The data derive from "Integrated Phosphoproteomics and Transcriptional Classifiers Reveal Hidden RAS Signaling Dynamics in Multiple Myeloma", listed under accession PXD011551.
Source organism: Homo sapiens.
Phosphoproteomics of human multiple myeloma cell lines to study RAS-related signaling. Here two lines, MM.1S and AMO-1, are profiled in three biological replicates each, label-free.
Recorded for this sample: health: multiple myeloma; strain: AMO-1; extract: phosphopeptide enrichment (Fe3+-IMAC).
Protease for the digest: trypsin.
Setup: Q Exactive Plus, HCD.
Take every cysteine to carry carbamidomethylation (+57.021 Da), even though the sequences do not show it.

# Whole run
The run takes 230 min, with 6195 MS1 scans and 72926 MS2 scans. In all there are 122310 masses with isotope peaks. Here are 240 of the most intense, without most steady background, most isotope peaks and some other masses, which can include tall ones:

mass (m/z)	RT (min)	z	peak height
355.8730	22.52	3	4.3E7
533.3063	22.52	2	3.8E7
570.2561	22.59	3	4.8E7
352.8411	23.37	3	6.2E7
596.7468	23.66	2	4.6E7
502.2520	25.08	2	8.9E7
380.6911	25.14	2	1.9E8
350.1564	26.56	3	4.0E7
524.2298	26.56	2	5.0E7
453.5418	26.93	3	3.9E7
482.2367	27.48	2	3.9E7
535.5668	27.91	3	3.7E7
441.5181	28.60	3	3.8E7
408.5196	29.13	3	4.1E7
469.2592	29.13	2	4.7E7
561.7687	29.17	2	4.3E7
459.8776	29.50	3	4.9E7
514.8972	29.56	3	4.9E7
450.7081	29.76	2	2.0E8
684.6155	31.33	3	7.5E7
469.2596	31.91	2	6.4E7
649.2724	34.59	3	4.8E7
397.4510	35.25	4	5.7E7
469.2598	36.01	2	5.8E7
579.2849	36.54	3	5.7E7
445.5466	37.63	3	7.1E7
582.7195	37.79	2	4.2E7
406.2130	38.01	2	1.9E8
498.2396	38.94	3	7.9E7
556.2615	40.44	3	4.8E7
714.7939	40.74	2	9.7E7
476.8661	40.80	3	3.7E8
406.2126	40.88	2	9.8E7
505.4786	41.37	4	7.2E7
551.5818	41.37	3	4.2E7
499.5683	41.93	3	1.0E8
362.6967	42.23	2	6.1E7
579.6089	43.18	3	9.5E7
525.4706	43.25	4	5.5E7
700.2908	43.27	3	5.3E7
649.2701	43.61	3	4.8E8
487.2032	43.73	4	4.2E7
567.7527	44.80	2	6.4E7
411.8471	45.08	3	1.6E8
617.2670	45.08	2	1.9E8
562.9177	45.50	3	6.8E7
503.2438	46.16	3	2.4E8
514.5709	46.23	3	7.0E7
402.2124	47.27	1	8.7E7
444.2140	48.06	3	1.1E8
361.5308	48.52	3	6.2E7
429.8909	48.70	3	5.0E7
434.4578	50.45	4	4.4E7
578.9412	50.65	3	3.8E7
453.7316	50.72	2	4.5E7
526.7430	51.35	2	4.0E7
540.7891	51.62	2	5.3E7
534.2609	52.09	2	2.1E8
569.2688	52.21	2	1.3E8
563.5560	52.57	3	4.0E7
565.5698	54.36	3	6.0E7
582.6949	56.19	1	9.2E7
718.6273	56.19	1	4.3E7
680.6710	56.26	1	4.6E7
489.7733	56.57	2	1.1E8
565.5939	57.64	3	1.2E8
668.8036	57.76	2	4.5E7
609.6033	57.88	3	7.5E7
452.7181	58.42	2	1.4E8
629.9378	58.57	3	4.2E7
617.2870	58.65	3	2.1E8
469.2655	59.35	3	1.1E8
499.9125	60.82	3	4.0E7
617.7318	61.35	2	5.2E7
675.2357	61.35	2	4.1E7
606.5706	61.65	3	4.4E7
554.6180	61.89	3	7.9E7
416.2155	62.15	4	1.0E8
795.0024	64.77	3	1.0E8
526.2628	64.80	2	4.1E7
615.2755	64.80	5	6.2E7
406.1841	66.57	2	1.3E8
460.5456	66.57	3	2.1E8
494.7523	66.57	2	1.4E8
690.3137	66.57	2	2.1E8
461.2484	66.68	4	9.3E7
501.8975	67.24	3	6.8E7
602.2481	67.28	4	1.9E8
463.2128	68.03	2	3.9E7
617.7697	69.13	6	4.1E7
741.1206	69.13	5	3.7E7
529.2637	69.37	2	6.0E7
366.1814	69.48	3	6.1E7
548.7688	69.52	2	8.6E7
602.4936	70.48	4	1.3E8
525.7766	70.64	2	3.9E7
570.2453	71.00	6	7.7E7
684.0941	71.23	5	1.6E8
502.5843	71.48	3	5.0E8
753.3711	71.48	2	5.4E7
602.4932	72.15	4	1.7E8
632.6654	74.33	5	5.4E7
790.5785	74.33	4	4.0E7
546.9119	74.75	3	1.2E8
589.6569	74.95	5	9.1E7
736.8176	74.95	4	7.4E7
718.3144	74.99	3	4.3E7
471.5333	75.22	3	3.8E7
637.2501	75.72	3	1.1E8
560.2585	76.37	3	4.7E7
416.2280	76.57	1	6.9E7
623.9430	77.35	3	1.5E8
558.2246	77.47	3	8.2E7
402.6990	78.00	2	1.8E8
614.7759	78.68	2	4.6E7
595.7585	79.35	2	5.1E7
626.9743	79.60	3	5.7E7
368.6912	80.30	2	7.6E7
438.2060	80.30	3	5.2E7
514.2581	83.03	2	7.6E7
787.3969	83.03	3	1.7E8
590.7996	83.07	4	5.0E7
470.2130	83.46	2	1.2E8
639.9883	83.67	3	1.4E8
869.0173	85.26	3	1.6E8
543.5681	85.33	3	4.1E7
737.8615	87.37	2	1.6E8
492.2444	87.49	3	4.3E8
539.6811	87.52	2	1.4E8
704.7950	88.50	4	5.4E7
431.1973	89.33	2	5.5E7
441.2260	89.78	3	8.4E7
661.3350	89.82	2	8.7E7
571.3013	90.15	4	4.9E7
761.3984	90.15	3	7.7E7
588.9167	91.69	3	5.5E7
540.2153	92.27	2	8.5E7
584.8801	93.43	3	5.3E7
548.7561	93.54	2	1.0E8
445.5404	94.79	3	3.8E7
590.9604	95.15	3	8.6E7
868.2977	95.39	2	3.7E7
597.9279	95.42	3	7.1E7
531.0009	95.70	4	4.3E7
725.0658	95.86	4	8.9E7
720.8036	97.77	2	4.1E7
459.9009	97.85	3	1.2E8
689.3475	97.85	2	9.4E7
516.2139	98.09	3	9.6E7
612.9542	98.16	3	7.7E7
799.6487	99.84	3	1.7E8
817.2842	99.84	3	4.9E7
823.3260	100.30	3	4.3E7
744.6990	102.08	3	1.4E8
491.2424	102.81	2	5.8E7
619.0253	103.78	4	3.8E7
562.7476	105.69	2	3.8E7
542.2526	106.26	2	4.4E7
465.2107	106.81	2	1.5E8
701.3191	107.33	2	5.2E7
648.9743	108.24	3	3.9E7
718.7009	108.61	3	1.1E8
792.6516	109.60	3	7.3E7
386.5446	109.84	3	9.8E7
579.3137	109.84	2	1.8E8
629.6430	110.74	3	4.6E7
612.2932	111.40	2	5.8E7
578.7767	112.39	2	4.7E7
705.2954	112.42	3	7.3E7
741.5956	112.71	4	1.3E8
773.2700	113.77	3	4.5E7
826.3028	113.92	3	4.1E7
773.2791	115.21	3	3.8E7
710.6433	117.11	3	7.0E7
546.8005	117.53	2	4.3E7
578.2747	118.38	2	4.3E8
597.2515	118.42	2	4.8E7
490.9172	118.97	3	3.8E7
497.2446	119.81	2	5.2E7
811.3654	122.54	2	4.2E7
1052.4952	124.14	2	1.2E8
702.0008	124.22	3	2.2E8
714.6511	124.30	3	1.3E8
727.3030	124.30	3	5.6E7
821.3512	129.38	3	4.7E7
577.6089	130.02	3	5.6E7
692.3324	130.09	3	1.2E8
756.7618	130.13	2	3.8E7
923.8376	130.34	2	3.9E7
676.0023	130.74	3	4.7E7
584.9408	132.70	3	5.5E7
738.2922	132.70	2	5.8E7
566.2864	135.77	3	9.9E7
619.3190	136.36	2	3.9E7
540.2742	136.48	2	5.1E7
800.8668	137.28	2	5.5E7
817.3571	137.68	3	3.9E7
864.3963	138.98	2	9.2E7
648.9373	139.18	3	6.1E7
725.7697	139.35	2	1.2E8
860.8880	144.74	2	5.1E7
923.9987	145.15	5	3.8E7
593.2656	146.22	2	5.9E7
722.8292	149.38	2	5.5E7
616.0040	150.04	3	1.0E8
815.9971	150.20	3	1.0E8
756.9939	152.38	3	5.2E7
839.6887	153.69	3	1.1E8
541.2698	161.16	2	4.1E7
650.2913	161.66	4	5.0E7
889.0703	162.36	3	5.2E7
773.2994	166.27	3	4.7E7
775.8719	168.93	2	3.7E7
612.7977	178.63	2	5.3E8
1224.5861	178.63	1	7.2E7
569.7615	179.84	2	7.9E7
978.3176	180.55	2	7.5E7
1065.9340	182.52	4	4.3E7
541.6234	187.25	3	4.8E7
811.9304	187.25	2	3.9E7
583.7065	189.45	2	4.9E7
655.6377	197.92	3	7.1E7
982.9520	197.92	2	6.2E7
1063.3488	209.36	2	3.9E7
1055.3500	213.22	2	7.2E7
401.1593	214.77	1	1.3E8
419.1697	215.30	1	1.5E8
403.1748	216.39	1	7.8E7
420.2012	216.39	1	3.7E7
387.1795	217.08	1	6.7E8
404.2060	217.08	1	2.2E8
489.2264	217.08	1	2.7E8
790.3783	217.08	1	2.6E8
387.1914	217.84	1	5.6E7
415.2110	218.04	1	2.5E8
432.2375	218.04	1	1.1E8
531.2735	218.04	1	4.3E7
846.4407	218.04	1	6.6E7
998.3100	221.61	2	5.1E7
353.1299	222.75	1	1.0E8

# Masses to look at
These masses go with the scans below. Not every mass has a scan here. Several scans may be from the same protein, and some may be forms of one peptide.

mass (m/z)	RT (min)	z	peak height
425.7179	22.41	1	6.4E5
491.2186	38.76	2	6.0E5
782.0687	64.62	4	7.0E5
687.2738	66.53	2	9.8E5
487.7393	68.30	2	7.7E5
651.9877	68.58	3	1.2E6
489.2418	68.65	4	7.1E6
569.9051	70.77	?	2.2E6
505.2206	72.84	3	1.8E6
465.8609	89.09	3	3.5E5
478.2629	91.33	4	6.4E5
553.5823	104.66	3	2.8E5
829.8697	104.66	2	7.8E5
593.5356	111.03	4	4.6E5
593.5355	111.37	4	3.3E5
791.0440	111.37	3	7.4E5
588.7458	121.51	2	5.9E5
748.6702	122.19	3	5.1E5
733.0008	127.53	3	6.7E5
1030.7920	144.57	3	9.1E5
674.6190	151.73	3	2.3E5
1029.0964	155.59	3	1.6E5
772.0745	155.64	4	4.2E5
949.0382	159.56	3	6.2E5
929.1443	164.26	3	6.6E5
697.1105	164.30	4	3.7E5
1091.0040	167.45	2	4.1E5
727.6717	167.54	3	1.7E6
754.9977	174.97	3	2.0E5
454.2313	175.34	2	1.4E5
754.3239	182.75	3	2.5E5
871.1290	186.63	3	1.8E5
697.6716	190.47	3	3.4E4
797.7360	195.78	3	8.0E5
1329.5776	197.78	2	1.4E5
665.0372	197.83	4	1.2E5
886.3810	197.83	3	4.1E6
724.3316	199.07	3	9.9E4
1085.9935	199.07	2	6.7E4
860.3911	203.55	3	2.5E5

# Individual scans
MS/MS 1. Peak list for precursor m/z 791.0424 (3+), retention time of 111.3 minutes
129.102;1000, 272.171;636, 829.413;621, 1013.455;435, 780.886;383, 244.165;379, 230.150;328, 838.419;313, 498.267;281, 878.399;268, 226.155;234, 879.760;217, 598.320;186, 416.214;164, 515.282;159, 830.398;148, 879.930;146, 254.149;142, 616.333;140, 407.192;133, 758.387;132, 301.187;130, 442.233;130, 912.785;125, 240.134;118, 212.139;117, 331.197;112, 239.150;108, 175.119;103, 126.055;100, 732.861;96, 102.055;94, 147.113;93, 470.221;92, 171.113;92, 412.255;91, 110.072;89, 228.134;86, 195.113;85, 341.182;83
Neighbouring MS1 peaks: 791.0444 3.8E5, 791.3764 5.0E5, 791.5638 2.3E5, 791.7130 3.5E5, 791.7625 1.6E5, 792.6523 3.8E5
What it could be:
- TKADVTPPPDGSTTHNLEVS(ph)PK [50%]
- TKADVTPPPDGSTT(ph)HNLEVSPK [20%]
- TKADVTPPPDGS(ph)TTHNLEVSPK [10%]
- TKADVTPPPDGST(ph)THNLEVSPK [10%]
Ion assignments for the leading candidate:
* 102.06 = imm E
* 110.07 = imm H
* 129.10 = y1-H2O
* 147.11 = y1
* 195.11 = int(PP)
* 212.14 = b2-H2O
* 226.16 = y2-H2O
* 228.13 = int(NL)
* 230.15 = b2
* 244.17 = y2
* 301.19 = b3
* 407.19 = int(PPPD)
* 412.26 = y4-H3PO4
* 416.21 = b4
* 515.28 = b5
* 598.32 = b6-H2O
* 616.33 = b6
* 758.39 = precursor-H3PO4+++
* 780.89 = y15-H3PO4++
* 829.41 = y16-H3PO4++
* 878.40 = y16++
* 879.93 = y17-H3PO4++

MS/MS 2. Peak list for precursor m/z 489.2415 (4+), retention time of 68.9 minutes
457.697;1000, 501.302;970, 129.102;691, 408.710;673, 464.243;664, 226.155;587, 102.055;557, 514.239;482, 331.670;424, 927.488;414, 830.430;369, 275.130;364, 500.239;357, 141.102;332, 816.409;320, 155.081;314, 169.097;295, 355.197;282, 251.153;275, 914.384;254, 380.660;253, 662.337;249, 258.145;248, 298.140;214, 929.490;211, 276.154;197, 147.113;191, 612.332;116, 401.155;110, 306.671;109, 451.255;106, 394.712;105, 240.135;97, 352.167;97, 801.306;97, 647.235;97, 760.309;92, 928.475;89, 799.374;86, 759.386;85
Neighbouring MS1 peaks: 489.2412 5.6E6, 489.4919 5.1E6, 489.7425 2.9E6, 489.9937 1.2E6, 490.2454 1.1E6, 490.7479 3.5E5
What it could be:
- IHRAS(ph)DPGLPAEEPKEK [99%]
Ion assignments:
* 102.06 = imm E
* 129.10 = y1-H2O
* 141.10 = int(PA-CO)
* 147.11 = y1
* 155.08 = int(PG)
* 169.10 = int(PA)
* 226.16 = int(PK)
* 251.15 = b2
* 258.15 = y2-H2O
* 276.15 = y2
* 298.14 = int(PAE)
* 306.67 = y5-H2O++
* 331.67 = b6-H3PO4++
* 355.20 = int(EPK)
* 380.66 = b6++
* 408.71 = b8-H3PO4++
* 457.70 = b8++
* 464.24 = y8++
* 501.30 = y4
* 514.24 = b9++
* 612.33 = y5-H2O
* 662.34 = b6-H3PO4
* 759.39 = y6
* 760.31 = b6
* 816.41 = b8-H3PO4
* 830.43 = y7
* 914.38 = b8
* 927.49 = y8
* 929.49 = b9-H3PO4

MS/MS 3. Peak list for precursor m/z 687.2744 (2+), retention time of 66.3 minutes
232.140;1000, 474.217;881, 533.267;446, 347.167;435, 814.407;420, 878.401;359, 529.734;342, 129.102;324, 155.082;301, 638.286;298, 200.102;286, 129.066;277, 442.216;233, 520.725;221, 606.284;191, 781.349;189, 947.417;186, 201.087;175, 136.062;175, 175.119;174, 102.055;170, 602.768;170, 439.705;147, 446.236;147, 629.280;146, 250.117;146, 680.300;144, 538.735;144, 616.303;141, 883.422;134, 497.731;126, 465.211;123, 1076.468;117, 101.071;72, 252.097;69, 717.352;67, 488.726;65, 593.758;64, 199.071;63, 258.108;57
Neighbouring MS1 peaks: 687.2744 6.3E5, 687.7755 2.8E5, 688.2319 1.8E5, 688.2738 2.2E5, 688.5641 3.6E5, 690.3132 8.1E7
What it could be:
- AGAES(ph)PTM(ox)SVDGR [99%]
Ion assignments:
* 101.07 = a2
* 102.06 = imm E
* 129.07 = b2
* 175.12 = y1
* 200.10 = b3
* 201.09 = int(AE)
* 232.14 = y2
* 258.11 = int(GAE)
* 347.17 = y3
* 439.71 = y8++
* 446.24 = y4
* 474.22 = y9-H3PO4++
* 533.27 = y5
* 538.74 = y10-H3PO4++
* 602.77 = y12-H3PO4++
* 616.30 = y6-CH4SO
* 638.29 = precursor-H3PO4++
* 680.30 = y6
* 717.35 = y7-CH4SO
* 781.35 = y7
* 814.41 = y8-CH4SO
* 878.40 = y8
* 947.42 = y9-H3PO4
* 1076.47 = y10-H3PO4

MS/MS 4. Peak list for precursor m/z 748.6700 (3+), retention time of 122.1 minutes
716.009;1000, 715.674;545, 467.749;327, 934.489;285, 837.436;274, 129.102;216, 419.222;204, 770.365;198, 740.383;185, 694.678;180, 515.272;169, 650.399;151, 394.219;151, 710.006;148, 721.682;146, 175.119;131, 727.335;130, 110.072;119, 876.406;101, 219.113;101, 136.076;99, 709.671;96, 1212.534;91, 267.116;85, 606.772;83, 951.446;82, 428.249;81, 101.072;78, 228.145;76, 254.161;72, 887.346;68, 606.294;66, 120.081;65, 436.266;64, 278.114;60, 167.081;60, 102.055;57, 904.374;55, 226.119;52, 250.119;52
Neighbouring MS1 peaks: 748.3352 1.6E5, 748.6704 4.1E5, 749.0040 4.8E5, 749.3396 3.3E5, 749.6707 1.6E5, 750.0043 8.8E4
What it could be:
- (ac)-M(ox)ERPEEGKQS(ph)PPPQPWGR [90%]
Ion assignments:
* 101.07 = imm Q
* 102.06 = imm E
* 175.12 = y1
* 226.12 = int(PQ)
* 254.16 = int(RP)
* 278.11 = b4-NH3++
* 419.22 = y7++
* 467.75 = y8++
* 515.27 = y4
* 606.77 = b10-H3PO4++
* 716.01 = precursor-H3PO4+++
* 727.34 = precursor-CH4SO+++
* 740.38 = y6
* 837.44 = y7
* 876.41 = y15-H2O++
* 934.49 = y8
* 1212.53 = b10-H3PO4

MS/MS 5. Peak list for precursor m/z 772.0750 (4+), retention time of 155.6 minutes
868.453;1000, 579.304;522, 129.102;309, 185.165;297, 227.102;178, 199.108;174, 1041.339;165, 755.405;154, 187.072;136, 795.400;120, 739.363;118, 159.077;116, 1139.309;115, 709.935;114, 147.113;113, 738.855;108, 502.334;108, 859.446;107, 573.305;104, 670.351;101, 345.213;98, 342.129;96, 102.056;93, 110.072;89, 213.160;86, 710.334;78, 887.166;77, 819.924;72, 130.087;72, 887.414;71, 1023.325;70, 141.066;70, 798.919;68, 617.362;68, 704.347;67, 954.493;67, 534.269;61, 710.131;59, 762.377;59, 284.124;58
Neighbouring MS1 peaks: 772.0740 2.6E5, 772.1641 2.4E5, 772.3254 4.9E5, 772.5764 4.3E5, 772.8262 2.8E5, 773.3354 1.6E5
What it could be:
- GEGGS(ph)EDGS(ph)EDGLPEGIHLDKNDDGGKIK [90%]
Ion assignments:
* 102.06 = imm E
* 110.07 = imm H
* 129.10 = y1-H2O
* 130.09 = y1-NH3
* 147.11 = y1
* 159.08 = a2
* 187.07 = b2
* 199.11 = int(PE-CO)
* 227.10 = int(PE)
* 284.12 = int(PEG)
* 502.33 = y5
* 534.27 = int(PEGIH)
* 579.30 = y16+++
* 617.36 = y6
* 670.35 = y12++
* 755.41 = y14++
* 819.92 = y15++
* 859.45 = y16-H2O++
* 868.45 = y16++
* 1139.31 = b12-H3PO4

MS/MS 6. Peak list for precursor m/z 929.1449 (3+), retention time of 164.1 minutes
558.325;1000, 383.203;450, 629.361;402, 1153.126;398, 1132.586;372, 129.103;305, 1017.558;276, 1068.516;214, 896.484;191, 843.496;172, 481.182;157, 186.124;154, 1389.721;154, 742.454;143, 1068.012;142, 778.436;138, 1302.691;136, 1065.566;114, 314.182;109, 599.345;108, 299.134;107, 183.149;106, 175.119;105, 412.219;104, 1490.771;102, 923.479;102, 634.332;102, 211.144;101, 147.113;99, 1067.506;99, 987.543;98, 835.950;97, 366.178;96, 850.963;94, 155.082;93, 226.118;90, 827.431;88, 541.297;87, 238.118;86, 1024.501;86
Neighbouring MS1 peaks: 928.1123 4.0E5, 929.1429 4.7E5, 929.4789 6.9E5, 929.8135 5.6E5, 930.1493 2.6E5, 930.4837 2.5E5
What it could be:
- GKQS(ph)PPGPGKAPLTSGIDSSTLAPSNLK [99%]
Ion assignments:
* 129.10 = y1-H2O
* 147.11 = y1
* 155.08 = int(PG)
* 183.15 = int(PL-CO)
* 186.12 = b2
* 211.14 = int(PL)
* 299.13 = int(PSN)
* 314.18 = b3
* 383.20 = b4-H3PO4
* 412.22 = int(PSNL)
* 481.18 = b4
* 541.30 = y5-NH3
* 558.33 = y5
* 599.35 = b13-H3PO4++
* 629.36 = y6
* 634.33 = b7-H3PO4
* 778.44 = b17-H3PO4++
* 835.95 = b18-H3PO4++
* 843.50 = y8
* 850.96 = y17++
* 896.48 = precursor-H3PO4+++
* 987.54 = b11-H3PO4
* 1017.56 = y10
* 1065.57 = b23-H3PO4++
* 1067.51 = b11-H2O
* 1132.59 = y11
* 1153.13 = y24++
* 1302.69 = y13
* 1389.72 = y14
* 1490.77 = y15

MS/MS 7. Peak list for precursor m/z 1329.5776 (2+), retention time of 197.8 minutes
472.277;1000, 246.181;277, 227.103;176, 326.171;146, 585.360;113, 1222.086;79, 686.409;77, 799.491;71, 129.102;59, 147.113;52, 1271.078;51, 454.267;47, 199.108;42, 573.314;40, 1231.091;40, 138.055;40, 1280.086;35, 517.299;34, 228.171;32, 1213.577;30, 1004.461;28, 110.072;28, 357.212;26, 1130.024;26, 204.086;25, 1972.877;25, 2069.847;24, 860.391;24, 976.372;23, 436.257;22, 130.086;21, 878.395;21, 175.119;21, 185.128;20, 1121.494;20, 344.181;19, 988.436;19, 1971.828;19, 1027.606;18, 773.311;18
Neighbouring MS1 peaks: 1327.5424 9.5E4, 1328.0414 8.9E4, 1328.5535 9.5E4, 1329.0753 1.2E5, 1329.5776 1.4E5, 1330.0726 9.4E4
What it could be:
- ALS(ph)SLHGDDQDS(ph)EDEVLTIPEVK via the M+1 peak [60%]
- ALSS(ph)LHGDDQDS(ph)EDEVLTIPEVK via the M+1 peak [40%]
Ion assignments for the leading candidate:
* 110.07 = imm H
* 129.10 = y1-H2O
* 130.09 = y1-NH3
* 147.11 = y1
* 185.13 = b2
* 199.11 = int(PE-CO)
* 227.10 = int(PE)
* 228.17 = y2-H2O
* 246.18 = y2
* 326.17 = int(PEV)
* 357.21 = y3-H2O
* 454.27 = b5-H3PO4
* 472.28 = y4
* 585.36 = y5
* 686.41 = y6
* 799.49 = y7
* 878.40 = b9-H3PO4
* 976.37 = b9
* 1004.46 = y18-H3PO4++
* 1027.61 = y9
* 1121.49 = b11-H3PO4
* 1280.09 = precursor-H3PO4++

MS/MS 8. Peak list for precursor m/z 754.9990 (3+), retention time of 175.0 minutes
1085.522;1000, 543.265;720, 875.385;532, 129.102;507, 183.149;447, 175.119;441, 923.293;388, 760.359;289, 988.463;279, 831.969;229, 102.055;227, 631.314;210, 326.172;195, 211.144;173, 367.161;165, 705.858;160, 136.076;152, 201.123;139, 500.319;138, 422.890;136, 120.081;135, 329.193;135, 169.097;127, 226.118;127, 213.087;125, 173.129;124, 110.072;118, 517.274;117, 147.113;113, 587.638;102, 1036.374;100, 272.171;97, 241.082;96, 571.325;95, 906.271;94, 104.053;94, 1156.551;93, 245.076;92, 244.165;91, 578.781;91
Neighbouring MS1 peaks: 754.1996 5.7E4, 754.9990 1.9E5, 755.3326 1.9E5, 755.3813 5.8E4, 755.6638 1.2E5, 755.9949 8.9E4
What it could be:
- QPGTCS(ph)PDLAAPLDENGAVDR [98%]
Ion assignments:
* 102.06 = imm E
* 169.10 = int(AP)
* 175.12 = y1
* 183.15 = int(PL-CO)
* 211.14 = int(PL)
* 213.09 = int(PD)
* 226.12 = b2
* 245.08 = int(DE)
* 326.17 = int(PDL)
* 367.16 = b4-NH3
* 517.27 = y5
* 543.27 = y10++
* 578.78 = y11++
* 631.31 = y6
* 760.36 = y7
* 875.39 = y8
* 906.27 = b8-NH3
* 923.29 = b8
* 988.46 = y9
* 1036.37 = b9
* 1085.52 = y10
* 1156.55 = y11

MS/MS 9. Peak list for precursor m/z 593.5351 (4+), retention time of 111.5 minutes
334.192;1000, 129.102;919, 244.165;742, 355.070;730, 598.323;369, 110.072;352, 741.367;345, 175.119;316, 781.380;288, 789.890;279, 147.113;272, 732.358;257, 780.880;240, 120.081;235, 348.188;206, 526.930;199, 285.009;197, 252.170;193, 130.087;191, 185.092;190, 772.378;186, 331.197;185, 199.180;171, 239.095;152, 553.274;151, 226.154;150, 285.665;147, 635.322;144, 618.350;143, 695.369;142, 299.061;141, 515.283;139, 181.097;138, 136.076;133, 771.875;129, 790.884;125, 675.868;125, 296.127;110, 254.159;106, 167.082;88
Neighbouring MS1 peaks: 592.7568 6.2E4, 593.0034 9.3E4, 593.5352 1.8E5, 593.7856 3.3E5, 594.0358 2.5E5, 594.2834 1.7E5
What it could be:
- TKADVT(ph)PPPDGSTTHNLEVSPK [85%]
- other [15%]
Ion assignments:
* 110.07 = imm H
* 129.10 = y1-H2O
* 130.09 = y1-NH3
* 147.11 = y1
* 167.08 = int(SP-H2O)
* 185.09 = int(SP)
* 226.15 = y2-H2O
* 244.17 = y2
* 331.20 = y3
* 348.19 = b7-H3PO4++
* 515.28 = b5
* 526.93 = y15+++
* 598.32 = b6-H3PO4
* 635.32 = y12++
* 695.37 = b7-H3PO4
* 732.36 = y14-H2O++
* 741.37 = y14++
* 780.88 = y15-H2O++
* 781.38 = y15-NH3++
* 789.89 = y15++

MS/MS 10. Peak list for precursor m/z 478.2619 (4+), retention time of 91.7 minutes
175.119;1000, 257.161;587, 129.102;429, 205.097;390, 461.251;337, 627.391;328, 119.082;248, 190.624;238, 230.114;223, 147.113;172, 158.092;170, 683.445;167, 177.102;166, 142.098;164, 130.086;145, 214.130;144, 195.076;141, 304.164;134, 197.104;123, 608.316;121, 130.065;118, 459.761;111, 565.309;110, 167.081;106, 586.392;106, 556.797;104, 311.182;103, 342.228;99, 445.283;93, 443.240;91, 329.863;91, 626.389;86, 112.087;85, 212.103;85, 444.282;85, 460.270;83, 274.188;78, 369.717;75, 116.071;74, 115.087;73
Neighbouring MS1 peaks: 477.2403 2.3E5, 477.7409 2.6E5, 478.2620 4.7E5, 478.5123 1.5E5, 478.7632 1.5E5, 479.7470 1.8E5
What it could be:
- GRPPAEKLS(ph)PNPPKLTK [90%]
Ion assignments:
* 112.09 = imm R-NH3
* 116.07 = y2-NH3++
* 129.10 = y1-H2O
* 130.09 = y1-NH3
* 147.11 = y1
* 197.10 = b2-NH3
* 214.13 = b2
* 311.18 = b3
* 342.23 = y6++
* 459.76 = b9-H3PO4++
* 565.31 = b11-H3PO4++
* 586.39 = y5
* 608.32 = b6
* 683.45 = y6

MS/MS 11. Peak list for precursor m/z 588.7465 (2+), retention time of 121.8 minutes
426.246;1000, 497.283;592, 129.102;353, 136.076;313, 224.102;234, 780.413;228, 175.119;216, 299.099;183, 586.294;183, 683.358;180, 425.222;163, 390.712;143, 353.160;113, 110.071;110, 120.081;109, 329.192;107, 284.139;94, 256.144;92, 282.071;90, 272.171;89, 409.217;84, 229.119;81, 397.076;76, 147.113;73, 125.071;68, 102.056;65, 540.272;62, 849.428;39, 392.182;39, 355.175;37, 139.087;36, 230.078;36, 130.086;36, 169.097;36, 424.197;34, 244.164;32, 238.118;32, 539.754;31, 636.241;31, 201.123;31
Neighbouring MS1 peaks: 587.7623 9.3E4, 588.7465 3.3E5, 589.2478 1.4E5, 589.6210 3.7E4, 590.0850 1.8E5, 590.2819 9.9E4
What it could be:
- NDS(ph)PWAPPGR [99%]
Ion assignments:
* 169.10 = int(AP)
* 175.12 = y1
* 230.08 = b2
* 256.14 = int(PW-CO)
* 284.14 = int(PW)
* 299.10 = b3-H3PO4
* 329.19 = y3
* 355.18 = int(PWA)
* 390.71 = y7++
* 397.08 = b3
* 409.22 = y4-NH3
* 425.22 = y8-H3PO4++
* 426.25 = y4
* 497.28 = y5
* 539.75 = precursor-H3PO4++
* 683.36 = y6
* 780.41 = y7
* 849.43 = y8-H3PO4

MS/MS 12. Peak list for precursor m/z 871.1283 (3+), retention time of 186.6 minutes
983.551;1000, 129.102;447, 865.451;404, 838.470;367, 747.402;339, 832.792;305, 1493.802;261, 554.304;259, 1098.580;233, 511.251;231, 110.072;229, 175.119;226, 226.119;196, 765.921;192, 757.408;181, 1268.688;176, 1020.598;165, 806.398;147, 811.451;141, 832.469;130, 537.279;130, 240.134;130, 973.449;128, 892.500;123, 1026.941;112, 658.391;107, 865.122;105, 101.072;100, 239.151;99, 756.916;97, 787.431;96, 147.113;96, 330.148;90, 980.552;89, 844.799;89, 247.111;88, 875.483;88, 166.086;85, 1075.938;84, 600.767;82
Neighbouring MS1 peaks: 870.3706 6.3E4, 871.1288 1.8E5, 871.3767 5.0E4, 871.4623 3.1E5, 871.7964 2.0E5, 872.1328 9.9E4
What it could be:
- QSRIS(ph)PIQKPQGLDPVEILQER [75%]
- QS(ph)RISPIQKPQGLDPVEILQER [15%]
Ion assignments for the leading candidate:
* 101.07 = a1
* 175.12 = y1
* 226.12 = int(PQ)
* 511.25 = int(PQGLD)
* 554.30 = b5-H3PO4
* 658.39 = y5
* 747.40 = y13++
* 757.41 = b13++
* 765.92 = b14-H3PO4++
* 787.43 = y6
* 806.40 = b14-NH3++
* 811.45 = y14++
* 838.47 = precursor-H3PO4+++
* 865.12 = precursor-H2O+++
* 865.45 = precursor-NH3+++
* 875.48 = y15++
* 892.50 = b8-H3PO4
* 973.45 = b8-NH3
* 980.55 = y17++
* 983.55 = y8
* 1020.60 = b9-H3PO4
* 1098.58 = y9
* 1268.69 = y11
* 1493.80 = y13

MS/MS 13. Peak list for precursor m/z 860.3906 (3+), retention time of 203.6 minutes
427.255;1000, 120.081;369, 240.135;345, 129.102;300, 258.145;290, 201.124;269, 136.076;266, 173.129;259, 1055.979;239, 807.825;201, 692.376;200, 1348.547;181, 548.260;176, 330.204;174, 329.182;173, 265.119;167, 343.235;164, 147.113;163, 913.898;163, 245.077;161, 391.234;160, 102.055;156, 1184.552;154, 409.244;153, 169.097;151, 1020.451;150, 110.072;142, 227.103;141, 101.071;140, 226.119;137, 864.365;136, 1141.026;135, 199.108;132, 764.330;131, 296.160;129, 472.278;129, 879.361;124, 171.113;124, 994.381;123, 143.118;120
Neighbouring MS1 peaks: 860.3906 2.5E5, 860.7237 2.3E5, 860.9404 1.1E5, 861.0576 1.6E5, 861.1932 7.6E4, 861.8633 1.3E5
What it could be:
- LSGLANVVLHELS(ph)GDDDTDQNMR [99%]
Ion assignments:
* 101.07 = imm Q
* 102.06 = imm E
* 110.07 = imm H
* 143.12 = int(GL-CO)
* 171.11 = int(GL)
* 173.13 = a2
* 201.12 = b2
* 240.14 = b3-H2O
* 258.15 = b3
* 329.18 = int(SGLA)
* 548.26 = y4
* 764.33 = y6
* 807.83 = y14-H3PO4++
* 864.37 = y15-H3PO4++
* 879.36 = y7
* 913.90 = y16-H3PO4++
* 994.38 = y8
* 1020.45 = y18-H3PO4++
* 1055.98 = y19-H3PO4++
* 1141.03 = y21-H3PO4++
* 1184.55 = y22-H3PO4++
* 1348.55 = y12-H3PO4

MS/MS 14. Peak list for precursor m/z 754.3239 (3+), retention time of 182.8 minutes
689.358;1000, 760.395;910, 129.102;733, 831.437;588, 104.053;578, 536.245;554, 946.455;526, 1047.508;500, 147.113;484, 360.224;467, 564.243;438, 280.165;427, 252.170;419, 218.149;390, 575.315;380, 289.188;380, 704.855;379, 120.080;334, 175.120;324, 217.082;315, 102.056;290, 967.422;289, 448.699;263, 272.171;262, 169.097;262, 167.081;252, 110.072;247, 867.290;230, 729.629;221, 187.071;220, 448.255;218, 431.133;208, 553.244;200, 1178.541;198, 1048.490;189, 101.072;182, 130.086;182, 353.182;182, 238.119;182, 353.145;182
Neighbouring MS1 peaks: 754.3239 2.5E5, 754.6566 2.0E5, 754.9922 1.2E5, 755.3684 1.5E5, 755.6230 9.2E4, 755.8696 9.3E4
What it could be:
- VSS(ph)PLPS(ph)PSAMTDAANSQAAAK [40%]
- VS(ph)SPLPS(ph)PSAMTDAANSQAAAK [35%]
- VSS(ph)PLPSPS(ph)AMTDAANSQAAAK [10%]
- VS(ph)SPLPSPS(ph)AMTDAANSQAAAK [10%]
Ion assignments for the leading candidate:
* 101.07 = imm Q
* 104.05 = imm M
* 129.10 = y1-H2O
* 130.09 = y1-NH3
* 147.11 = y1
* 169.10 = b2-H2O
* 187.07 = int(DA)
* 217.08 = int(TD)
* 218.15 = y2
* 289.19 = y3
* 353.18 = b4-H3PO4
* 360.22 = y4
* 536.25 = a5
* 564.24 = b5
* 575.32 = y6
* 689.36 = y7
* 760.40 = y8
* 831.44 = y9
* 946.46 = y10
* 1047.51 = y11
* 1178.54 = y12

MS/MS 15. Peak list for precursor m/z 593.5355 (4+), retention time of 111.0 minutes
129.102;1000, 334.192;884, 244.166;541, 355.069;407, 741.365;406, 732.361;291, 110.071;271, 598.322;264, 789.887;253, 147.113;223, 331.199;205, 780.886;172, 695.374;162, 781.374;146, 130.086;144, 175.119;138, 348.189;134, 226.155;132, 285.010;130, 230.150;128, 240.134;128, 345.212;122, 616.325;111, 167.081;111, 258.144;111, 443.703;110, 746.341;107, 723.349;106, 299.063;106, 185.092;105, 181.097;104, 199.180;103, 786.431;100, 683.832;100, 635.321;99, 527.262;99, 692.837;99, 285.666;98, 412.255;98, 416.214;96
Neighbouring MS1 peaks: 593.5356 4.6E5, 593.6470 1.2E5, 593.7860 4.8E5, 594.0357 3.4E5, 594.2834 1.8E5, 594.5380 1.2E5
The same precursor as scan 9 and at about the same time. Shared peaks include scan 9's y1, y2, y3, y12++, y14++ and y15++.
What it could be:
- TKADVT(ph)PPPDGSTTHNLEVSPK [95%]
Ion assignments:
* 110.07 = imm H
* 129.10 = y1-H2O
* 130.09 = y1-NH3
* 147.11 = y1
* 167.08 = int(SP-H2O)
* 185.09 = int(SP)
* 226.16 = y2-H2O
* 230.15 = b2
* 244.17 = y2
* 258.14 = b5++
* 331.20 = y3
* 348.19 = b7-H3PO4++
* 412.26 = y4-H2O
* 416.21 = b4
* 598.32 = b6-H3PO4
* 635.32 = y12++
* 683.83 = y13-H2O++
* 692.84 = y13++
* 695.37 = b7-H3PO4
* 732.36 = y14-H2O++
* 741.37 = y14++
* 780.89 = y15-H2O++
* 781.37 = y15-NH3++
* 786.43 = y7
* 789.89 = y15++

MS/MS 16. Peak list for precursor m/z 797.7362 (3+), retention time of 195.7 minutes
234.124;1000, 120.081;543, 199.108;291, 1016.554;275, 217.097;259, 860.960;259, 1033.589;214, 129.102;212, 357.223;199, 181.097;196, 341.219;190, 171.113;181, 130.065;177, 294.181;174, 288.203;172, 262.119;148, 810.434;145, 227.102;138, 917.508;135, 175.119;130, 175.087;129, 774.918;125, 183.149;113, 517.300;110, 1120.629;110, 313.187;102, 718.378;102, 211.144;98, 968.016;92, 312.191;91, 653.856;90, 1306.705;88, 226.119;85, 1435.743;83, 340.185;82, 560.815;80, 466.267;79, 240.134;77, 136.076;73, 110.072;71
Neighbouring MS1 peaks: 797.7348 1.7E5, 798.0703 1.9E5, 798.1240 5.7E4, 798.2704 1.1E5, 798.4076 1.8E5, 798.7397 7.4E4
What it could be:
- NFPTITALEWSPSHNLKS(ph)LR [80%]
- NFPTITALEWSPS(ph)HNLKSLR [20%]
Ion assignments for the leading candidate:
* 110.07 = imm H
* 120.08 = imm F
* 171.11 = int(PT-CO)
* 175.12 = y1
* 181.10 = int(PT-H2O)
* 199.11 = int(PT)
* 234.12 = a2
* 262.12 = b2
* 288.20 = y2
* 294.18 = int(PTI-H2O)
* 312.19 = int(PTI)
* 340.19 = y5-NH3++
* 357.22 = y3-H3PO4
* 517.30 = y9-H3PO4++
* 560.82 = y10-H3PO4++
* 653.86 = y11-H3PO4++
* 718.38 = y12-H3PO4++
* 774.92 = y13-H3PO4++
* 810.43 = y6
* 860.96 = y15-H3PO4++
* 917.51 = y16-H3PO4++
* 968.02 = y17-H3PO4++
* 1016.55 = y18-H3PO4++
* 1033.59 = y9-H3PO4
* 1120.63 = y10-H3PO4
* 1306.71 = y11-H3PO4
* 1435.74 = y12-H3PO4

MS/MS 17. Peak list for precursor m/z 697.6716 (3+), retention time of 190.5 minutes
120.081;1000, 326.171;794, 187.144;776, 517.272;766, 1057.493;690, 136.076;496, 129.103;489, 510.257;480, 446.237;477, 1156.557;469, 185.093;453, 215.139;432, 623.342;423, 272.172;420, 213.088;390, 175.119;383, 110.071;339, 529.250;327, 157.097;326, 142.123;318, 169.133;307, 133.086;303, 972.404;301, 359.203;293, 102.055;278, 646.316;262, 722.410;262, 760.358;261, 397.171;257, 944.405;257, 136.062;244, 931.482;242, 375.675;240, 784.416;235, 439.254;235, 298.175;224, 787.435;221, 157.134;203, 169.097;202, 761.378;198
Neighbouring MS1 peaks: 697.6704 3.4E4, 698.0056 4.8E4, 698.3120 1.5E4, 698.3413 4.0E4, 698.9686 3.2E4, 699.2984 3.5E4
What it could be:
- LTPSPDIIVLS(ph)DNEASSPR [99%]
Ion assignments:
* 102.06 = imm E
* 175.12 = y1
* 187.14 = a2
* 215.14 = b2
* 272.17 = y2
* 326.17 = int(PDI)
* 359.20 = y3
* 397.17 = int(PSPD)
* 439.25 = int(PDII)
* 446.24 = y4
* 510.26 = int(PSPDI)
* 517.27 = y5
* 529.25 = y10-H3PO4++
* 623.34 = int(PSPDII)
* 646.32 = y6
* 760.36 = y7
* 944.41 = y9-H3PO4
* 1057.49 = y10-H3PO4
* 1156.56 = y11-H3PO4

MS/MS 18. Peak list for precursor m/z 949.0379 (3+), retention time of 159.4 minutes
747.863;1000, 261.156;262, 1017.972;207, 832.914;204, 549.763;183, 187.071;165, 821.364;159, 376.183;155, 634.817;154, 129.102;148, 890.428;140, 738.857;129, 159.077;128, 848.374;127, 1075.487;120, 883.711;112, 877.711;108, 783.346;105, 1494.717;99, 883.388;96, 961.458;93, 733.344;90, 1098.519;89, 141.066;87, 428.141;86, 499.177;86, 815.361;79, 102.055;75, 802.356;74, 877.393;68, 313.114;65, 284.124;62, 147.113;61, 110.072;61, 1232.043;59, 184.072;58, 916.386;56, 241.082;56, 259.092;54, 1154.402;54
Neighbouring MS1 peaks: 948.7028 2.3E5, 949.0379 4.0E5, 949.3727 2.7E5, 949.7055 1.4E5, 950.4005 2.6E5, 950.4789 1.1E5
What it could be:
- GEGGS(ph)EDGS(ph)EDGLPEGIHLDKNDDGGK via the M+1 peak [99%]
Ion assignments:
* 102.06 = imm E
* 110.07 = imm H
* 129.10 = y1-H2O
* 147.11 = y1
* 159.08 = a2
* 187.07 = b2
* 261.16 = y3
* 284.12 = int(PEG)
* 376.18 = y4
* 499.18 = b6-H3PO4
* 549.76 = y10++
* 634.82 = y12++
* 733.34 = y7
* 738.86 = y14-H2O++
* 747.86 = y14++
* 832.91 = y16++
* 848.37 = y8
* 890.43 = y17++
* 961.46 = y9
* 1017.97 = y20-H3PO4++
* 1075.49 = y21-H3PO4++
* 1098.52 = y10
* 1494.72 = y14

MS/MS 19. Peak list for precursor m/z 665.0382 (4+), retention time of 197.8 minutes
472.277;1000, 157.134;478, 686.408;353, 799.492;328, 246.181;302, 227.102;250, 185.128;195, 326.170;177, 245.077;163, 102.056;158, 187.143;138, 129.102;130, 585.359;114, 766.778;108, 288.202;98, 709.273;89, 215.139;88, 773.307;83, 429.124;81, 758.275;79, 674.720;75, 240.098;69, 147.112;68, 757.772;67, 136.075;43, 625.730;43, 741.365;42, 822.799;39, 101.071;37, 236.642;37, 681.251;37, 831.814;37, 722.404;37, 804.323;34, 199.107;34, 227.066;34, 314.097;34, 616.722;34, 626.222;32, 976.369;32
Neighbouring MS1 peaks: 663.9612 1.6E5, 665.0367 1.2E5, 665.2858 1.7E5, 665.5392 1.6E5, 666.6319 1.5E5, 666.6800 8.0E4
What it could be:
- ALSS(ph)LHGDDQDS(ph)EDEVLTIPEVK [40%]
- ALS(ph)SLHGDDQDS(ph)EDEVLTIPEVK [35%]
- ALS(ph)S(ph)LHGDDQDSEDEVLTIPEVK [10%]
Ion assignments for the leading candidate:
* 101.07 = imm Q
* 102.06 = imm E
* 129.10 = y1-H2O
* 147.11 = y1
* 157.13 = a2
* 185.13 = b2
* 187.14 = int(LT-CO)
* 199.11 = int(PE-CO)
* 215.14 = int(LT)
* 227.07 = int(ED-H2O)
* 227.10 = int(PE)
* 236.64 = y4++
* 245.08 = int(ED)
* 246.18 = y2
* 326.17 = int(PEV)
* 472.28 = y4
* 585.36 = y5
* 686.41 = y6
* 709.27 = b13-H3PO4++
* 766.78 = b14-H3PO4++
* 799.49 = y7
* 976.37 = b9

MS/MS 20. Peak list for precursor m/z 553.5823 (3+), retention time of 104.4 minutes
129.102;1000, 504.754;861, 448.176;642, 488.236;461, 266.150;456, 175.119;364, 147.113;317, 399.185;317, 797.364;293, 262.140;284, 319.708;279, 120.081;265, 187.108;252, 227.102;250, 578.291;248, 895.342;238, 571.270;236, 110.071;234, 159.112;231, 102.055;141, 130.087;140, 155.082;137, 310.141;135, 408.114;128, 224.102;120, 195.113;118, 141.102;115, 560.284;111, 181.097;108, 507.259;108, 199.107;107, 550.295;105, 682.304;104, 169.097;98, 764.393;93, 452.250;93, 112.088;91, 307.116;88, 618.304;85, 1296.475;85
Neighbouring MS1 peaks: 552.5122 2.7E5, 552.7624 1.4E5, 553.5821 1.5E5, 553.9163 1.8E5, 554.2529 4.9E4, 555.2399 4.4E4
What it could be:
- VSPPAPGSAPET(ph)PEDK [90%]
Ion assignments:
* 102.06 = imm E
* 129.10 = y1-H2O
* 130.09 = y1-NH3
* 147.11 = y1
* 155.08 = int(PG)
* 159.11 = a2
* 169.10 = b2-H2O
* 187.11 = b2
* 195.11 = int(PP)
* 199.11 = int(PE-CO)
* 227.10 = int(PE)
* 262.14 = y2
* 266.15 = b3-H2O
* 399.19 = y7-H3PO4++
* 408.11 = int(PET(ph))
* 448.18 = y7++
* 452.25 = b5
* 488.24 = y4
* 507.26 = int(PPAPGS)
* 571.27 = y5-H3PO4
* 764.39 = b9
* 797.36 = y7-H3PO4
* 895.34 = y7

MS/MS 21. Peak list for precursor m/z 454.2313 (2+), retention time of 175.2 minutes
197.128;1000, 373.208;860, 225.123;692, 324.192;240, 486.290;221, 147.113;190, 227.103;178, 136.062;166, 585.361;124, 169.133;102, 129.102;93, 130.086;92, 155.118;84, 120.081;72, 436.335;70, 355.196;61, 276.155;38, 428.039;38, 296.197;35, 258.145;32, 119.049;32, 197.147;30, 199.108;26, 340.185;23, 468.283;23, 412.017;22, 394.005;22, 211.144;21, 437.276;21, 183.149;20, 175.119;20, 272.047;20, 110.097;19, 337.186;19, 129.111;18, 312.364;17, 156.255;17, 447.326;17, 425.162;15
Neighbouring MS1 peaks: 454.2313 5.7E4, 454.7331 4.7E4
What it could be:
- (ac)-S(ph)LVIPEK [99%]
Ion assignments:
* 129.10 = y1-H2O
* 130.09 = y1-NH3
* 147.11 = y1
* 183.15 = int(IP-CO)
* 199.11 = int(PE-CO)
* 211.14 = int(IP)
* 225.12 = b2-H3PO4
* 227.10 = int(PE)
* 258.15 = y2-H2O
* 276.16 = y2
* 324.19 = b3-H3PO4
* 340.19 = int(IPE)
* 355.20 = y3-H2O
* 373.21 = y3
* 437.28 = b4-H3PO4
* 468.28 = y4-H2O
* 486.29 = y4
* 585.36 = y5

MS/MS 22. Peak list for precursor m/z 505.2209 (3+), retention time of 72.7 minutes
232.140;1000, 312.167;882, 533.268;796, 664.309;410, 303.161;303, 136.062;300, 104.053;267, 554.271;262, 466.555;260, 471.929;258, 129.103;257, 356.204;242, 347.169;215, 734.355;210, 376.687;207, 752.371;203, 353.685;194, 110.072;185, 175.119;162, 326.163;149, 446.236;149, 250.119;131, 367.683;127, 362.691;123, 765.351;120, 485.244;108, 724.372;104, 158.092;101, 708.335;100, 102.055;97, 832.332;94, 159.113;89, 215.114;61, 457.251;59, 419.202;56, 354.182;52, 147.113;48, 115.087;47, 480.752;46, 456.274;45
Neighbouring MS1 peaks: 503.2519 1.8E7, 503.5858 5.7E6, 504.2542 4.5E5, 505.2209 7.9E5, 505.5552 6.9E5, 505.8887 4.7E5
Compared with scan 3, this peptide measures about 140.11 Da heavier. Shared peaks include scan 3's y1, y2, y3, y4 and y5.
What it could be:
- RAGAES(ph)PTMSVDGR [99%]
Ion assignments:
* 102.06 = imm E
* 104.05 = imm M
* 158.09 = y1-NH3
* 175.12 = y1
* 215.11 = y2-NH3
* 232.14 = y2
* 326.16 = b7-H3PO4++
* 347.17 = y3
* 356.20 = b4
* 376.69 = b8-H3PO4++
* 446.24 = y4
* 457.25 = a5
* 485.24 = b5
* 533.27 = y5
* 554.27 = b6-H3PO4
* 664.31 = y6
* 752.37 = b8-H3PO4
* 765.35 = y7
* 832.33 = b8-H2O

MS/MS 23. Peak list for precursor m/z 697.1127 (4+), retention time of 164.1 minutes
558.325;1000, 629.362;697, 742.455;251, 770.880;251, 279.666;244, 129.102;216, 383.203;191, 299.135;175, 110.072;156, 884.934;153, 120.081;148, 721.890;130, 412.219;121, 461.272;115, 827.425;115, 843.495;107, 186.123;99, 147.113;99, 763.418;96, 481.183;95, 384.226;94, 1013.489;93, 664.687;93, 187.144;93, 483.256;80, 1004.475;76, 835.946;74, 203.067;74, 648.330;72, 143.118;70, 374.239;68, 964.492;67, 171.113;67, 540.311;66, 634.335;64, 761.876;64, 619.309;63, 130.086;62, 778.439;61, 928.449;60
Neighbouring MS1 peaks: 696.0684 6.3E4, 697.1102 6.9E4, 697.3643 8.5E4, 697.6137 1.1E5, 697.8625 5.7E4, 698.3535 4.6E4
The same neutral mass as scan 6, at another charge and at about the same time. The peaks in common include scan 6's b2, b4, y1, y5, y6 and y8.
What it could be:
- GKQS(ph)PPGPGKAPLTSGIDSSTLAPSNLK [99%]
Ion assignments:
* 129.10 = y1-H2O
* 130.09 = y1-NH3
* 143.12 = int(GI-CO)
* 147.11 = y1
* 171.11 = int(GI)
* 186.12 = b2
* 203.07 = int(DS)
* 279.67 = y5++
* 299.14 = int(PSN)
* 374.24 = y3
* 383.20 = b4-H3PO4
* 412.22 = int(PSNL)
* 461.27 = y4
* 481.18 = b4
* 540.31 = y5-H2O
* 558.33 = y5
* 619.31 = b19+++
* 629.36 = y6
* 634.34 = b7-H3PO4
* 648.33 = b13++
* 721.89 = b16-H3PO4++
* 742.46 = y7
* 761.88 = b16-H2O++
* 770.88 = b16++
* 778.44 = b17-H3PO4++
* 827.43 = b17++
* 835.95 = b18-H3PO4++
* 843.50 = y8
* 884.93 = b18++
* 928.45 = b19++
* 1013.49 = b21-H2O++

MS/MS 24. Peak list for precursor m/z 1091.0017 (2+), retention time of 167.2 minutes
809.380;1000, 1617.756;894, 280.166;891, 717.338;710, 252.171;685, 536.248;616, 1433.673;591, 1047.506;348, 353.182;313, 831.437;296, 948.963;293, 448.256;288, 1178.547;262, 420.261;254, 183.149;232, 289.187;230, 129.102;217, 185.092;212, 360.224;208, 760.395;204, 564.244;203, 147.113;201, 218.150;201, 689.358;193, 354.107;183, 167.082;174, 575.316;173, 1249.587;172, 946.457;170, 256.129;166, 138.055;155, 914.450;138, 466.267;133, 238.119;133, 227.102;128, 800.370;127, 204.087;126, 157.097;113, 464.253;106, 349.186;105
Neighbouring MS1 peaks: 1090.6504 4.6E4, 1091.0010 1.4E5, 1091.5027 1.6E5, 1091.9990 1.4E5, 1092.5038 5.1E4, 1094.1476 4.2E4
What it could be:
- VSS(ph)PLPSPSAMTDAANSQAAAK [95%]
Ion assignments:
* 129.10 = y1-H2O
* 147.11 = y1
* 157.10 = int(PS-CO)
* 167.08 = int(PS-H2O)
* 185.09 = int(PS)
* 218.15 = y2
* 256.13 = b3-H3PO4
* 289.19 = y3
* 353.18 = b4-H3PO4
* 354.11 = b3
* 360.22 = y4
* 466.27 = b5-H3PO4
* 536.25 = a5
* 564.24 = b5
* 575.32 = y6
* 689.36 = y7
* 717.34 = y15++
* 760.40 = y8
* 800.37 = y17-H2O++
* 809.38 = y17++
* 831.44 = y9
* 914.45 = y19++
* 946.46 = y10
* 948.96 = y20-H3PO4++
* 1047.51 = y11
* 1178.55 = y12
* 1249.59 = y13
* 1433.67 = y15
* 1617.76 = y17

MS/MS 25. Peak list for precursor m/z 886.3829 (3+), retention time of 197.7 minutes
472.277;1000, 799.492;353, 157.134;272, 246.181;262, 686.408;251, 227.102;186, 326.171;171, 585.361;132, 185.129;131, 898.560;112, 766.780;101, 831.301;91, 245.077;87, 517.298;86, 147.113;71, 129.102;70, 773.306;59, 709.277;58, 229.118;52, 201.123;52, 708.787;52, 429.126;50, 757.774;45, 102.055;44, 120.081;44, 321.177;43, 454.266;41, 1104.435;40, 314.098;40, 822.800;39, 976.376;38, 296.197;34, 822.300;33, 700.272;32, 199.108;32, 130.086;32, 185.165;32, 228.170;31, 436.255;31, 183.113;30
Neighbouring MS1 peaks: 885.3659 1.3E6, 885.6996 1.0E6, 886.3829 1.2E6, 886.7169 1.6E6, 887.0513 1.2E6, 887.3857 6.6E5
What it could be:
- ALSS(ph)LHGDDQDS(ph)EDEVLTIPEVK [50%]
- ALS(ph)SLHGDDQDS(ph)EDEVLTIPEVK [45%]
Ion assignments for the leading candidate:
* 102.06 = imm E
* 129.10 = y1-H2O
* 130.09 = y1-NH3
* 147.11 = y1
* 157.13 = a2
* 183.11 = int(LS-H2O)
* 185.13 = b2
* 199.11 = int(PE-CO)
* 201.12 = int(LS)
* 227.10 = int(PE)
* 228.17 = y2-H2O
* 229.12 = int(EV)
* 245.08 = int(ED)
* 246.18 = y2
* 326.17 = int(PEV)
* 454.27 = b5-H3PO4
* 472.28 = y4
* 585.36 = y5
* 686.41 = y6
* 766.78 = b14-H3PO4++
* 799.49 = y7
* 831.30 = b15-H3PO4++
* 898.56 = y8
* 976.38 = b9
* 1104.44 = b10

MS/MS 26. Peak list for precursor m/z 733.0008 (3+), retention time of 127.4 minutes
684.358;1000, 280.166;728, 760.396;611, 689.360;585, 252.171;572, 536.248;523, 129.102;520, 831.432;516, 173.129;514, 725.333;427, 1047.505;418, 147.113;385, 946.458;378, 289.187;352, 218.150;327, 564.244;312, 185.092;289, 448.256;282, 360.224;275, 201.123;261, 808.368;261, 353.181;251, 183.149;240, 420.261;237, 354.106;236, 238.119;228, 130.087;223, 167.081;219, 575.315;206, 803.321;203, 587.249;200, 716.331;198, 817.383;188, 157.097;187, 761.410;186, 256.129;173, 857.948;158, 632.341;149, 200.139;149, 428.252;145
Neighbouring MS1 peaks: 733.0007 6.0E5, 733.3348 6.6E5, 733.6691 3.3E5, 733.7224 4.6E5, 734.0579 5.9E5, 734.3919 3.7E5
Compared with scan 24, the neutral mass is about 15.99 Da heavier. The peaks in common include that scan's y3, y4, y6, y7, y8, y9, y10 and y11. Shifted by that mass, divided by the ion's charge: that scan's y15++ to 725.33, y17++ to 817.38.
What it could be:
- VSS(ph)PLPSPSAM(ox)TDAANSQAAAK [85%]
- VS(ph)SPLPSPSAM(ox)TDAANSQAAAK [15%]
Ion assignments for the leading candidate:
* 129.10 = y1-H2O
* 130.09 = y1-NH3
* 147.11 = y1
* 157.10 = int(PS-CO)
* 167.08 = int(PS-H2O)
* 185.09 = int(PS)
* 200.14 = y2-H2O
* 201.12 = y2-NH3
* 218.15 = y2
* 256.13 = b3-H3PO4
* 289.19 = y3
* 353.18 = b4-H3PO4
* 354.11 = b3
* 360.22 = y4
* 536.25 = a5
* 564.24 = b5
* 575.32 = y6
* 587.25 = int(PSPSAM(ox))
* 689.36 = y7
* 716.33 = y15-H2O++
* 725.33 = y15++
* 760.40 = y8
* 808.37 = y17-H2O++
* 817.38 = y17++
* 831.43 = y9
* 946.46 = y10
* 1047.51 = y11

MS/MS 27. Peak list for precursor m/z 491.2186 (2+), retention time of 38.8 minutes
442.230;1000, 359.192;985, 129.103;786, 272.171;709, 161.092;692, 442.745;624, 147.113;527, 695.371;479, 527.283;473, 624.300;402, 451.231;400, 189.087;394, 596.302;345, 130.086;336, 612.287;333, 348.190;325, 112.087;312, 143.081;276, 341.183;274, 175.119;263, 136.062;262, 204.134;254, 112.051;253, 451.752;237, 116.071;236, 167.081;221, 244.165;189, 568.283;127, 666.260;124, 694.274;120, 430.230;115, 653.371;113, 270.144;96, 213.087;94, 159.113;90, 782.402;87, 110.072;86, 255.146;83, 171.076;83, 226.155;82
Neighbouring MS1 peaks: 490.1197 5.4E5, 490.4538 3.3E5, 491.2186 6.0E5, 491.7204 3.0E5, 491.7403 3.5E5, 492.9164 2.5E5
What it could be:
- TSVS(ph)PAPDK [99%]
Ion assignments:
* 129.10 = y1-H2O
* 130.09 = y1-NH3
* 147.11 = y1
* 161.09 = a2
* 171.08 = b2-H2O
* 189.09 = b2
* 213.09 = int(PD)
* 270.14 = b3-H2O
* 341.18 = y3-H2O
* 348.19 = y7-H3PO4++
* 359.19 = y3
* 430.23 = y4
* 442.23 = precursor-H3PO4++
* 527.28 = y5
* 596.30 = y6-H3PO4
* 694.27 = y6
* 695.37 = y7-H3PO4
* 782.40 = y8-H3PO4

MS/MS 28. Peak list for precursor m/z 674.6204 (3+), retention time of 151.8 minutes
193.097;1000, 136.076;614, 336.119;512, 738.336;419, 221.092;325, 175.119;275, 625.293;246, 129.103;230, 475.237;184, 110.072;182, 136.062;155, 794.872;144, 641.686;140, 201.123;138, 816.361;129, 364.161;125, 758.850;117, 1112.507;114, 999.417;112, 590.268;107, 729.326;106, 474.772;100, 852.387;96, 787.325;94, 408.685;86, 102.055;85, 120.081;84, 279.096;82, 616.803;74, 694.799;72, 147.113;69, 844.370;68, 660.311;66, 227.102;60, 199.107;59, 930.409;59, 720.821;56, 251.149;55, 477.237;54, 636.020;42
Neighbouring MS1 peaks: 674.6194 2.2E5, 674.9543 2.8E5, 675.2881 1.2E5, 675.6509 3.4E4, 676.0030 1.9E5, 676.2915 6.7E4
What it could be:
- GYDLPEHIS(ph)NPEDYHR [99%]
Ion assignments:
* 102.06 = imm E
* 110.07 = imm H
* 136.08 = imm Y
* 175.12 = y1
* 193.10 = a2
* 199.11 = int(PE-CO)
* 221.09 = b2
* 227.10 = int(PE)
* 251.15 = int(HI)
* 279.10 = int(YD)
* 336.12 = b3
* 364.16 = int(PEH)
* 408.69 = y6++
* 475.24 = y3
* 590.27 = y4
* 625.29 = y10-H3PO4++
* 738.34 = y12-H3PO4++
* 787.33 = y12++
* 794.87 = y13-H3PO4++
* 816.36 = y6
* 852.39 = y14-H3PO4++
* 930.41 = y7
* 1112.51 = y9-H3PO4

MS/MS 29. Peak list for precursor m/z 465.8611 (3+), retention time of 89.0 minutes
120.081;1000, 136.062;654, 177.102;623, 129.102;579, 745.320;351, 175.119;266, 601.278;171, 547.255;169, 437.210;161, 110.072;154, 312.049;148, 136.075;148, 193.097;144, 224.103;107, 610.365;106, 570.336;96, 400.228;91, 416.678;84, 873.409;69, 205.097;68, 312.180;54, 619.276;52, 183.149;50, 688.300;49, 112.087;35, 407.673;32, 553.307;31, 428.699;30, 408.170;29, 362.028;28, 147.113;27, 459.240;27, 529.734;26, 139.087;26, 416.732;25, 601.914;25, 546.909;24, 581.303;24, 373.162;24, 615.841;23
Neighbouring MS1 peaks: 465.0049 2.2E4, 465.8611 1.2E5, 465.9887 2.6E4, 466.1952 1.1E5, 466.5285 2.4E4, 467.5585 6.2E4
What it could be:
- GFGYKGS(ph)CFHR [99%]
Ion assignments:
* 110.07 = imm H
* 112.09 = imm R-NH3
* 120.08 = imm F
* 136.08 = imm Y
* 175.12 = y1
* 177.10 = a2
* 205.10 = b2
* 312.18 = y2
* 373.16 = y6-H3PO4++
* 437.21 = y7-H3PO4++
* 459.24 = y3
* 547.26 = y9-H3PO4++
* 619.28 = y4
* 688.30 = y5-H3PO4
* 745.32 = y6-H3PO4
* 873.41 = y7-H3PO4

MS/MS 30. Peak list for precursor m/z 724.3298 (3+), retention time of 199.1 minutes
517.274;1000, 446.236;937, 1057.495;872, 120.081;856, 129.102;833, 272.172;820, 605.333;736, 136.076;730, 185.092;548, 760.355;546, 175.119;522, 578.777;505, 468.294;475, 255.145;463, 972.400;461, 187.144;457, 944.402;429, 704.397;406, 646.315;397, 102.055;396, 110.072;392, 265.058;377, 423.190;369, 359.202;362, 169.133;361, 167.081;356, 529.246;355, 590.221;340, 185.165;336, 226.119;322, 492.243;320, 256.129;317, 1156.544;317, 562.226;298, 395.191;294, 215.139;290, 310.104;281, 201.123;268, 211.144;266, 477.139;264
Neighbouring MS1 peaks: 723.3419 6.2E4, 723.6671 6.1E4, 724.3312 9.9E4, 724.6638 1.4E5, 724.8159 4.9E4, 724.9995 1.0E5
Compared with scan 17, the neutral mass is about 79.97 Da heavier. The peaks in common include scan 17's b2, y1, y2, y3, y4, y5, y6 and y7.
What it could be:
- LTPS(ph)PDIIVLS(ph)DNEASSPR [95%]
Ion assignments:
* 102.06 = imm E
* 167.08 = int(SP-H2O)
* 175.12 = y1
* 185.09 = int(SP)
* 187.14 = a2
* 215.14 = b2
* 255.15 = y2-NH3
* 265.06 = int(PS(ph))
* 272.17 = y2
* 359.20 = y3
* 446.24 = y4
* 477.14 = int(PS(ph)PD)
* 517.27 = y5
* 529.25 = y10-H3PO4++
* 578.78 = y11-H3PO4++
* 590.22 = int(PS(ph)PDI)
* 646.32 = y6
* 760.36 = y7
* 944.40 = y9-H3PO4
* 1057.50 = y10-H3PO4
* 1156.54 = y11-H3PO4

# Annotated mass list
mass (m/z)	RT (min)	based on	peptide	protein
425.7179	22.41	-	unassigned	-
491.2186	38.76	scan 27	TSVS(ph)PAPDK	ZNF217
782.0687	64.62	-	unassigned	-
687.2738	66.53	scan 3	AGAES(ph)PTM(ox)SVDGR	ZNF217
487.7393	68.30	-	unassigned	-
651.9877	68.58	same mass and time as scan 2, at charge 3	IHRAS(ph)DPGLPAEEPKEK	CAD
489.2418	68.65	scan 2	IHRAS(ph)DPGLPAEEPKEK	CAD
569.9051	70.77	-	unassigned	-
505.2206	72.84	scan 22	RAGAES(ph)PTMSVDGR	ZNF217
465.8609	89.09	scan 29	GFGYKGS(ph)CFHR	PPIA
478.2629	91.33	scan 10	GRPPAEKLS(ph)PNPPKLTK	SMARCA2
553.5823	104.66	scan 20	VSPPAPGSAPET(ph)PEDK	MYO9B
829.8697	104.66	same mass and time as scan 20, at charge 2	VSPPAPGSAPET(ph)PEDK	MYO9B
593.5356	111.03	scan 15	TKADVT(ph)PPPDGSTTHNLEVSPK	ZNF217
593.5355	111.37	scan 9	TKADVT(ph)PPPDGSTTHNLEVSPK	ZNF217
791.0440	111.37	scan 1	TKADVTPPPDGSTTHNLEVS(ph)PK (site uncertain)	ZNF217
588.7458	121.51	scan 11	NDS(ph)PWAPPGR	ZNF217
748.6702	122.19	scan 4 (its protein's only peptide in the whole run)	(ac)-M(ox)ERPEEGKQS(ph)PPPQPWGR	CHFR (rests on one peptide)
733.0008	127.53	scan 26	VSS(ph)PLPSPSAM(ox)TDAANSQAAAK (site uncertain)	GATAD2B
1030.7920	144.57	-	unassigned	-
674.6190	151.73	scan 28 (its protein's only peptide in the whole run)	GYDLPEHIS(ph)NPEDYHR	IRF4 (rests on one peptide)
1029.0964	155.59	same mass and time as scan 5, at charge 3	GEGGS(ph)EDGS(ph)EDGLPEGIHLDKNDDGGKIK	ZNF217
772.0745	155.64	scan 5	GEGGS(ph)EDGS(ph)EDGLPEGIHLDKNDDGGKIK	ZNF217
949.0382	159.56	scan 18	GEGGS(ph)EDGS(ph)EDGLPEGIHLDKNDDGGK via the M+1 peak	ZNF217
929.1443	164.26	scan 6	GKQS(ph)PPGPGKAPLTSGIDSSTLAPSNLK	ZNF217
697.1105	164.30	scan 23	GKQS(ph)PPGPGKAPLTSGIDSSTLAPSNLK	ZNF217
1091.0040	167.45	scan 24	VSS(ph)PLPSPSAMTDAANSQAAAK	GATAD2B
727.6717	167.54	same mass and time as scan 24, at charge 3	VSS(ph)PLPSPSAMTDAANSQAAAK	GATAD2B
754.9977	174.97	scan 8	QPGTCS(ph)PDLAAPLDENGAVDR	ZNF217
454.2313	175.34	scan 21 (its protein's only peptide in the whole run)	(ac)-S(ph)LVIPEK	RPS18 (rests on one peptide)
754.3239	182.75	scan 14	VSS(ph)PLPS(ph)PSAMTDAANSQAAAK (site uncertain)	GATAD2B
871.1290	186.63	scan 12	QSRIS(ph)PIQKPQGLDPVEILQER (site uncertain)	SMARCA2
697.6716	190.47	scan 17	LTPSPDIIVLS(ph)DNEASSPR	GATAD2B
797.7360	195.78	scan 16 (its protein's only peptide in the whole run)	NFPTITALEWSPSHNLKS(ph)LR (site uncertain)	WDR11 (rests on one peptide)
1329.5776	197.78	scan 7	ALS(ph)SLHGDDQDS(ph)EDEVLTIPEVK via the M+1 peak (site uncertain)	IGF2R
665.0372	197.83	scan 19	ALSS(ph)LHGDDQDS(ph)EDEVLTIPEVK (site uncertain)	IGF2R
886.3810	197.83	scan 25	ALSS(ph)LHGDDQDS(ph)EDEVLTIPEVK (site uncertain)	IGF2R
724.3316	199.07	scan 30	LTPS(ph)PDIIVLS(ph)DNEASSPR	GATAD2B
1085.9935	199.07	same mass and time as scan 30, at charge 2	LTPS(ph)PDIIVLS(ph)DNEASSPR	GATAD2B
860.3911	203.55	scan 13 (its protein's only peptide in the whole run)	LSGLANVVLHELS(ph)GDDDTDQNMR	GOLGB1 (rests on one peptide)

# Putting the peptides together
- Scans 1, 3, 5, 6, 8, 9, 11, 15, 18, 22, 23 and 27: 9 peptides of Zinc finger protein 217 (ZNF217, O75362). These scans cover residues 402-465, 643-664, 792-819, 845-853 and 888-897 of its 1048 residues.
- Scans 10 and 12: 2 peptides of SWI/SNF-related matrix-associated actin-dependent regulator of chromatin subfamily A member 2 (SMARCA2, P51531). These scans cover residues 325-346 and 1369-1385 of its 1590 residues.
- Scans 14, 17, 24, 26 and 30: 2 peptides of Transcriptional repressor p66-beta (GATAD2B, Q8WXI9). These scans cover residues 119-137 and 332-353 of its 593 residues.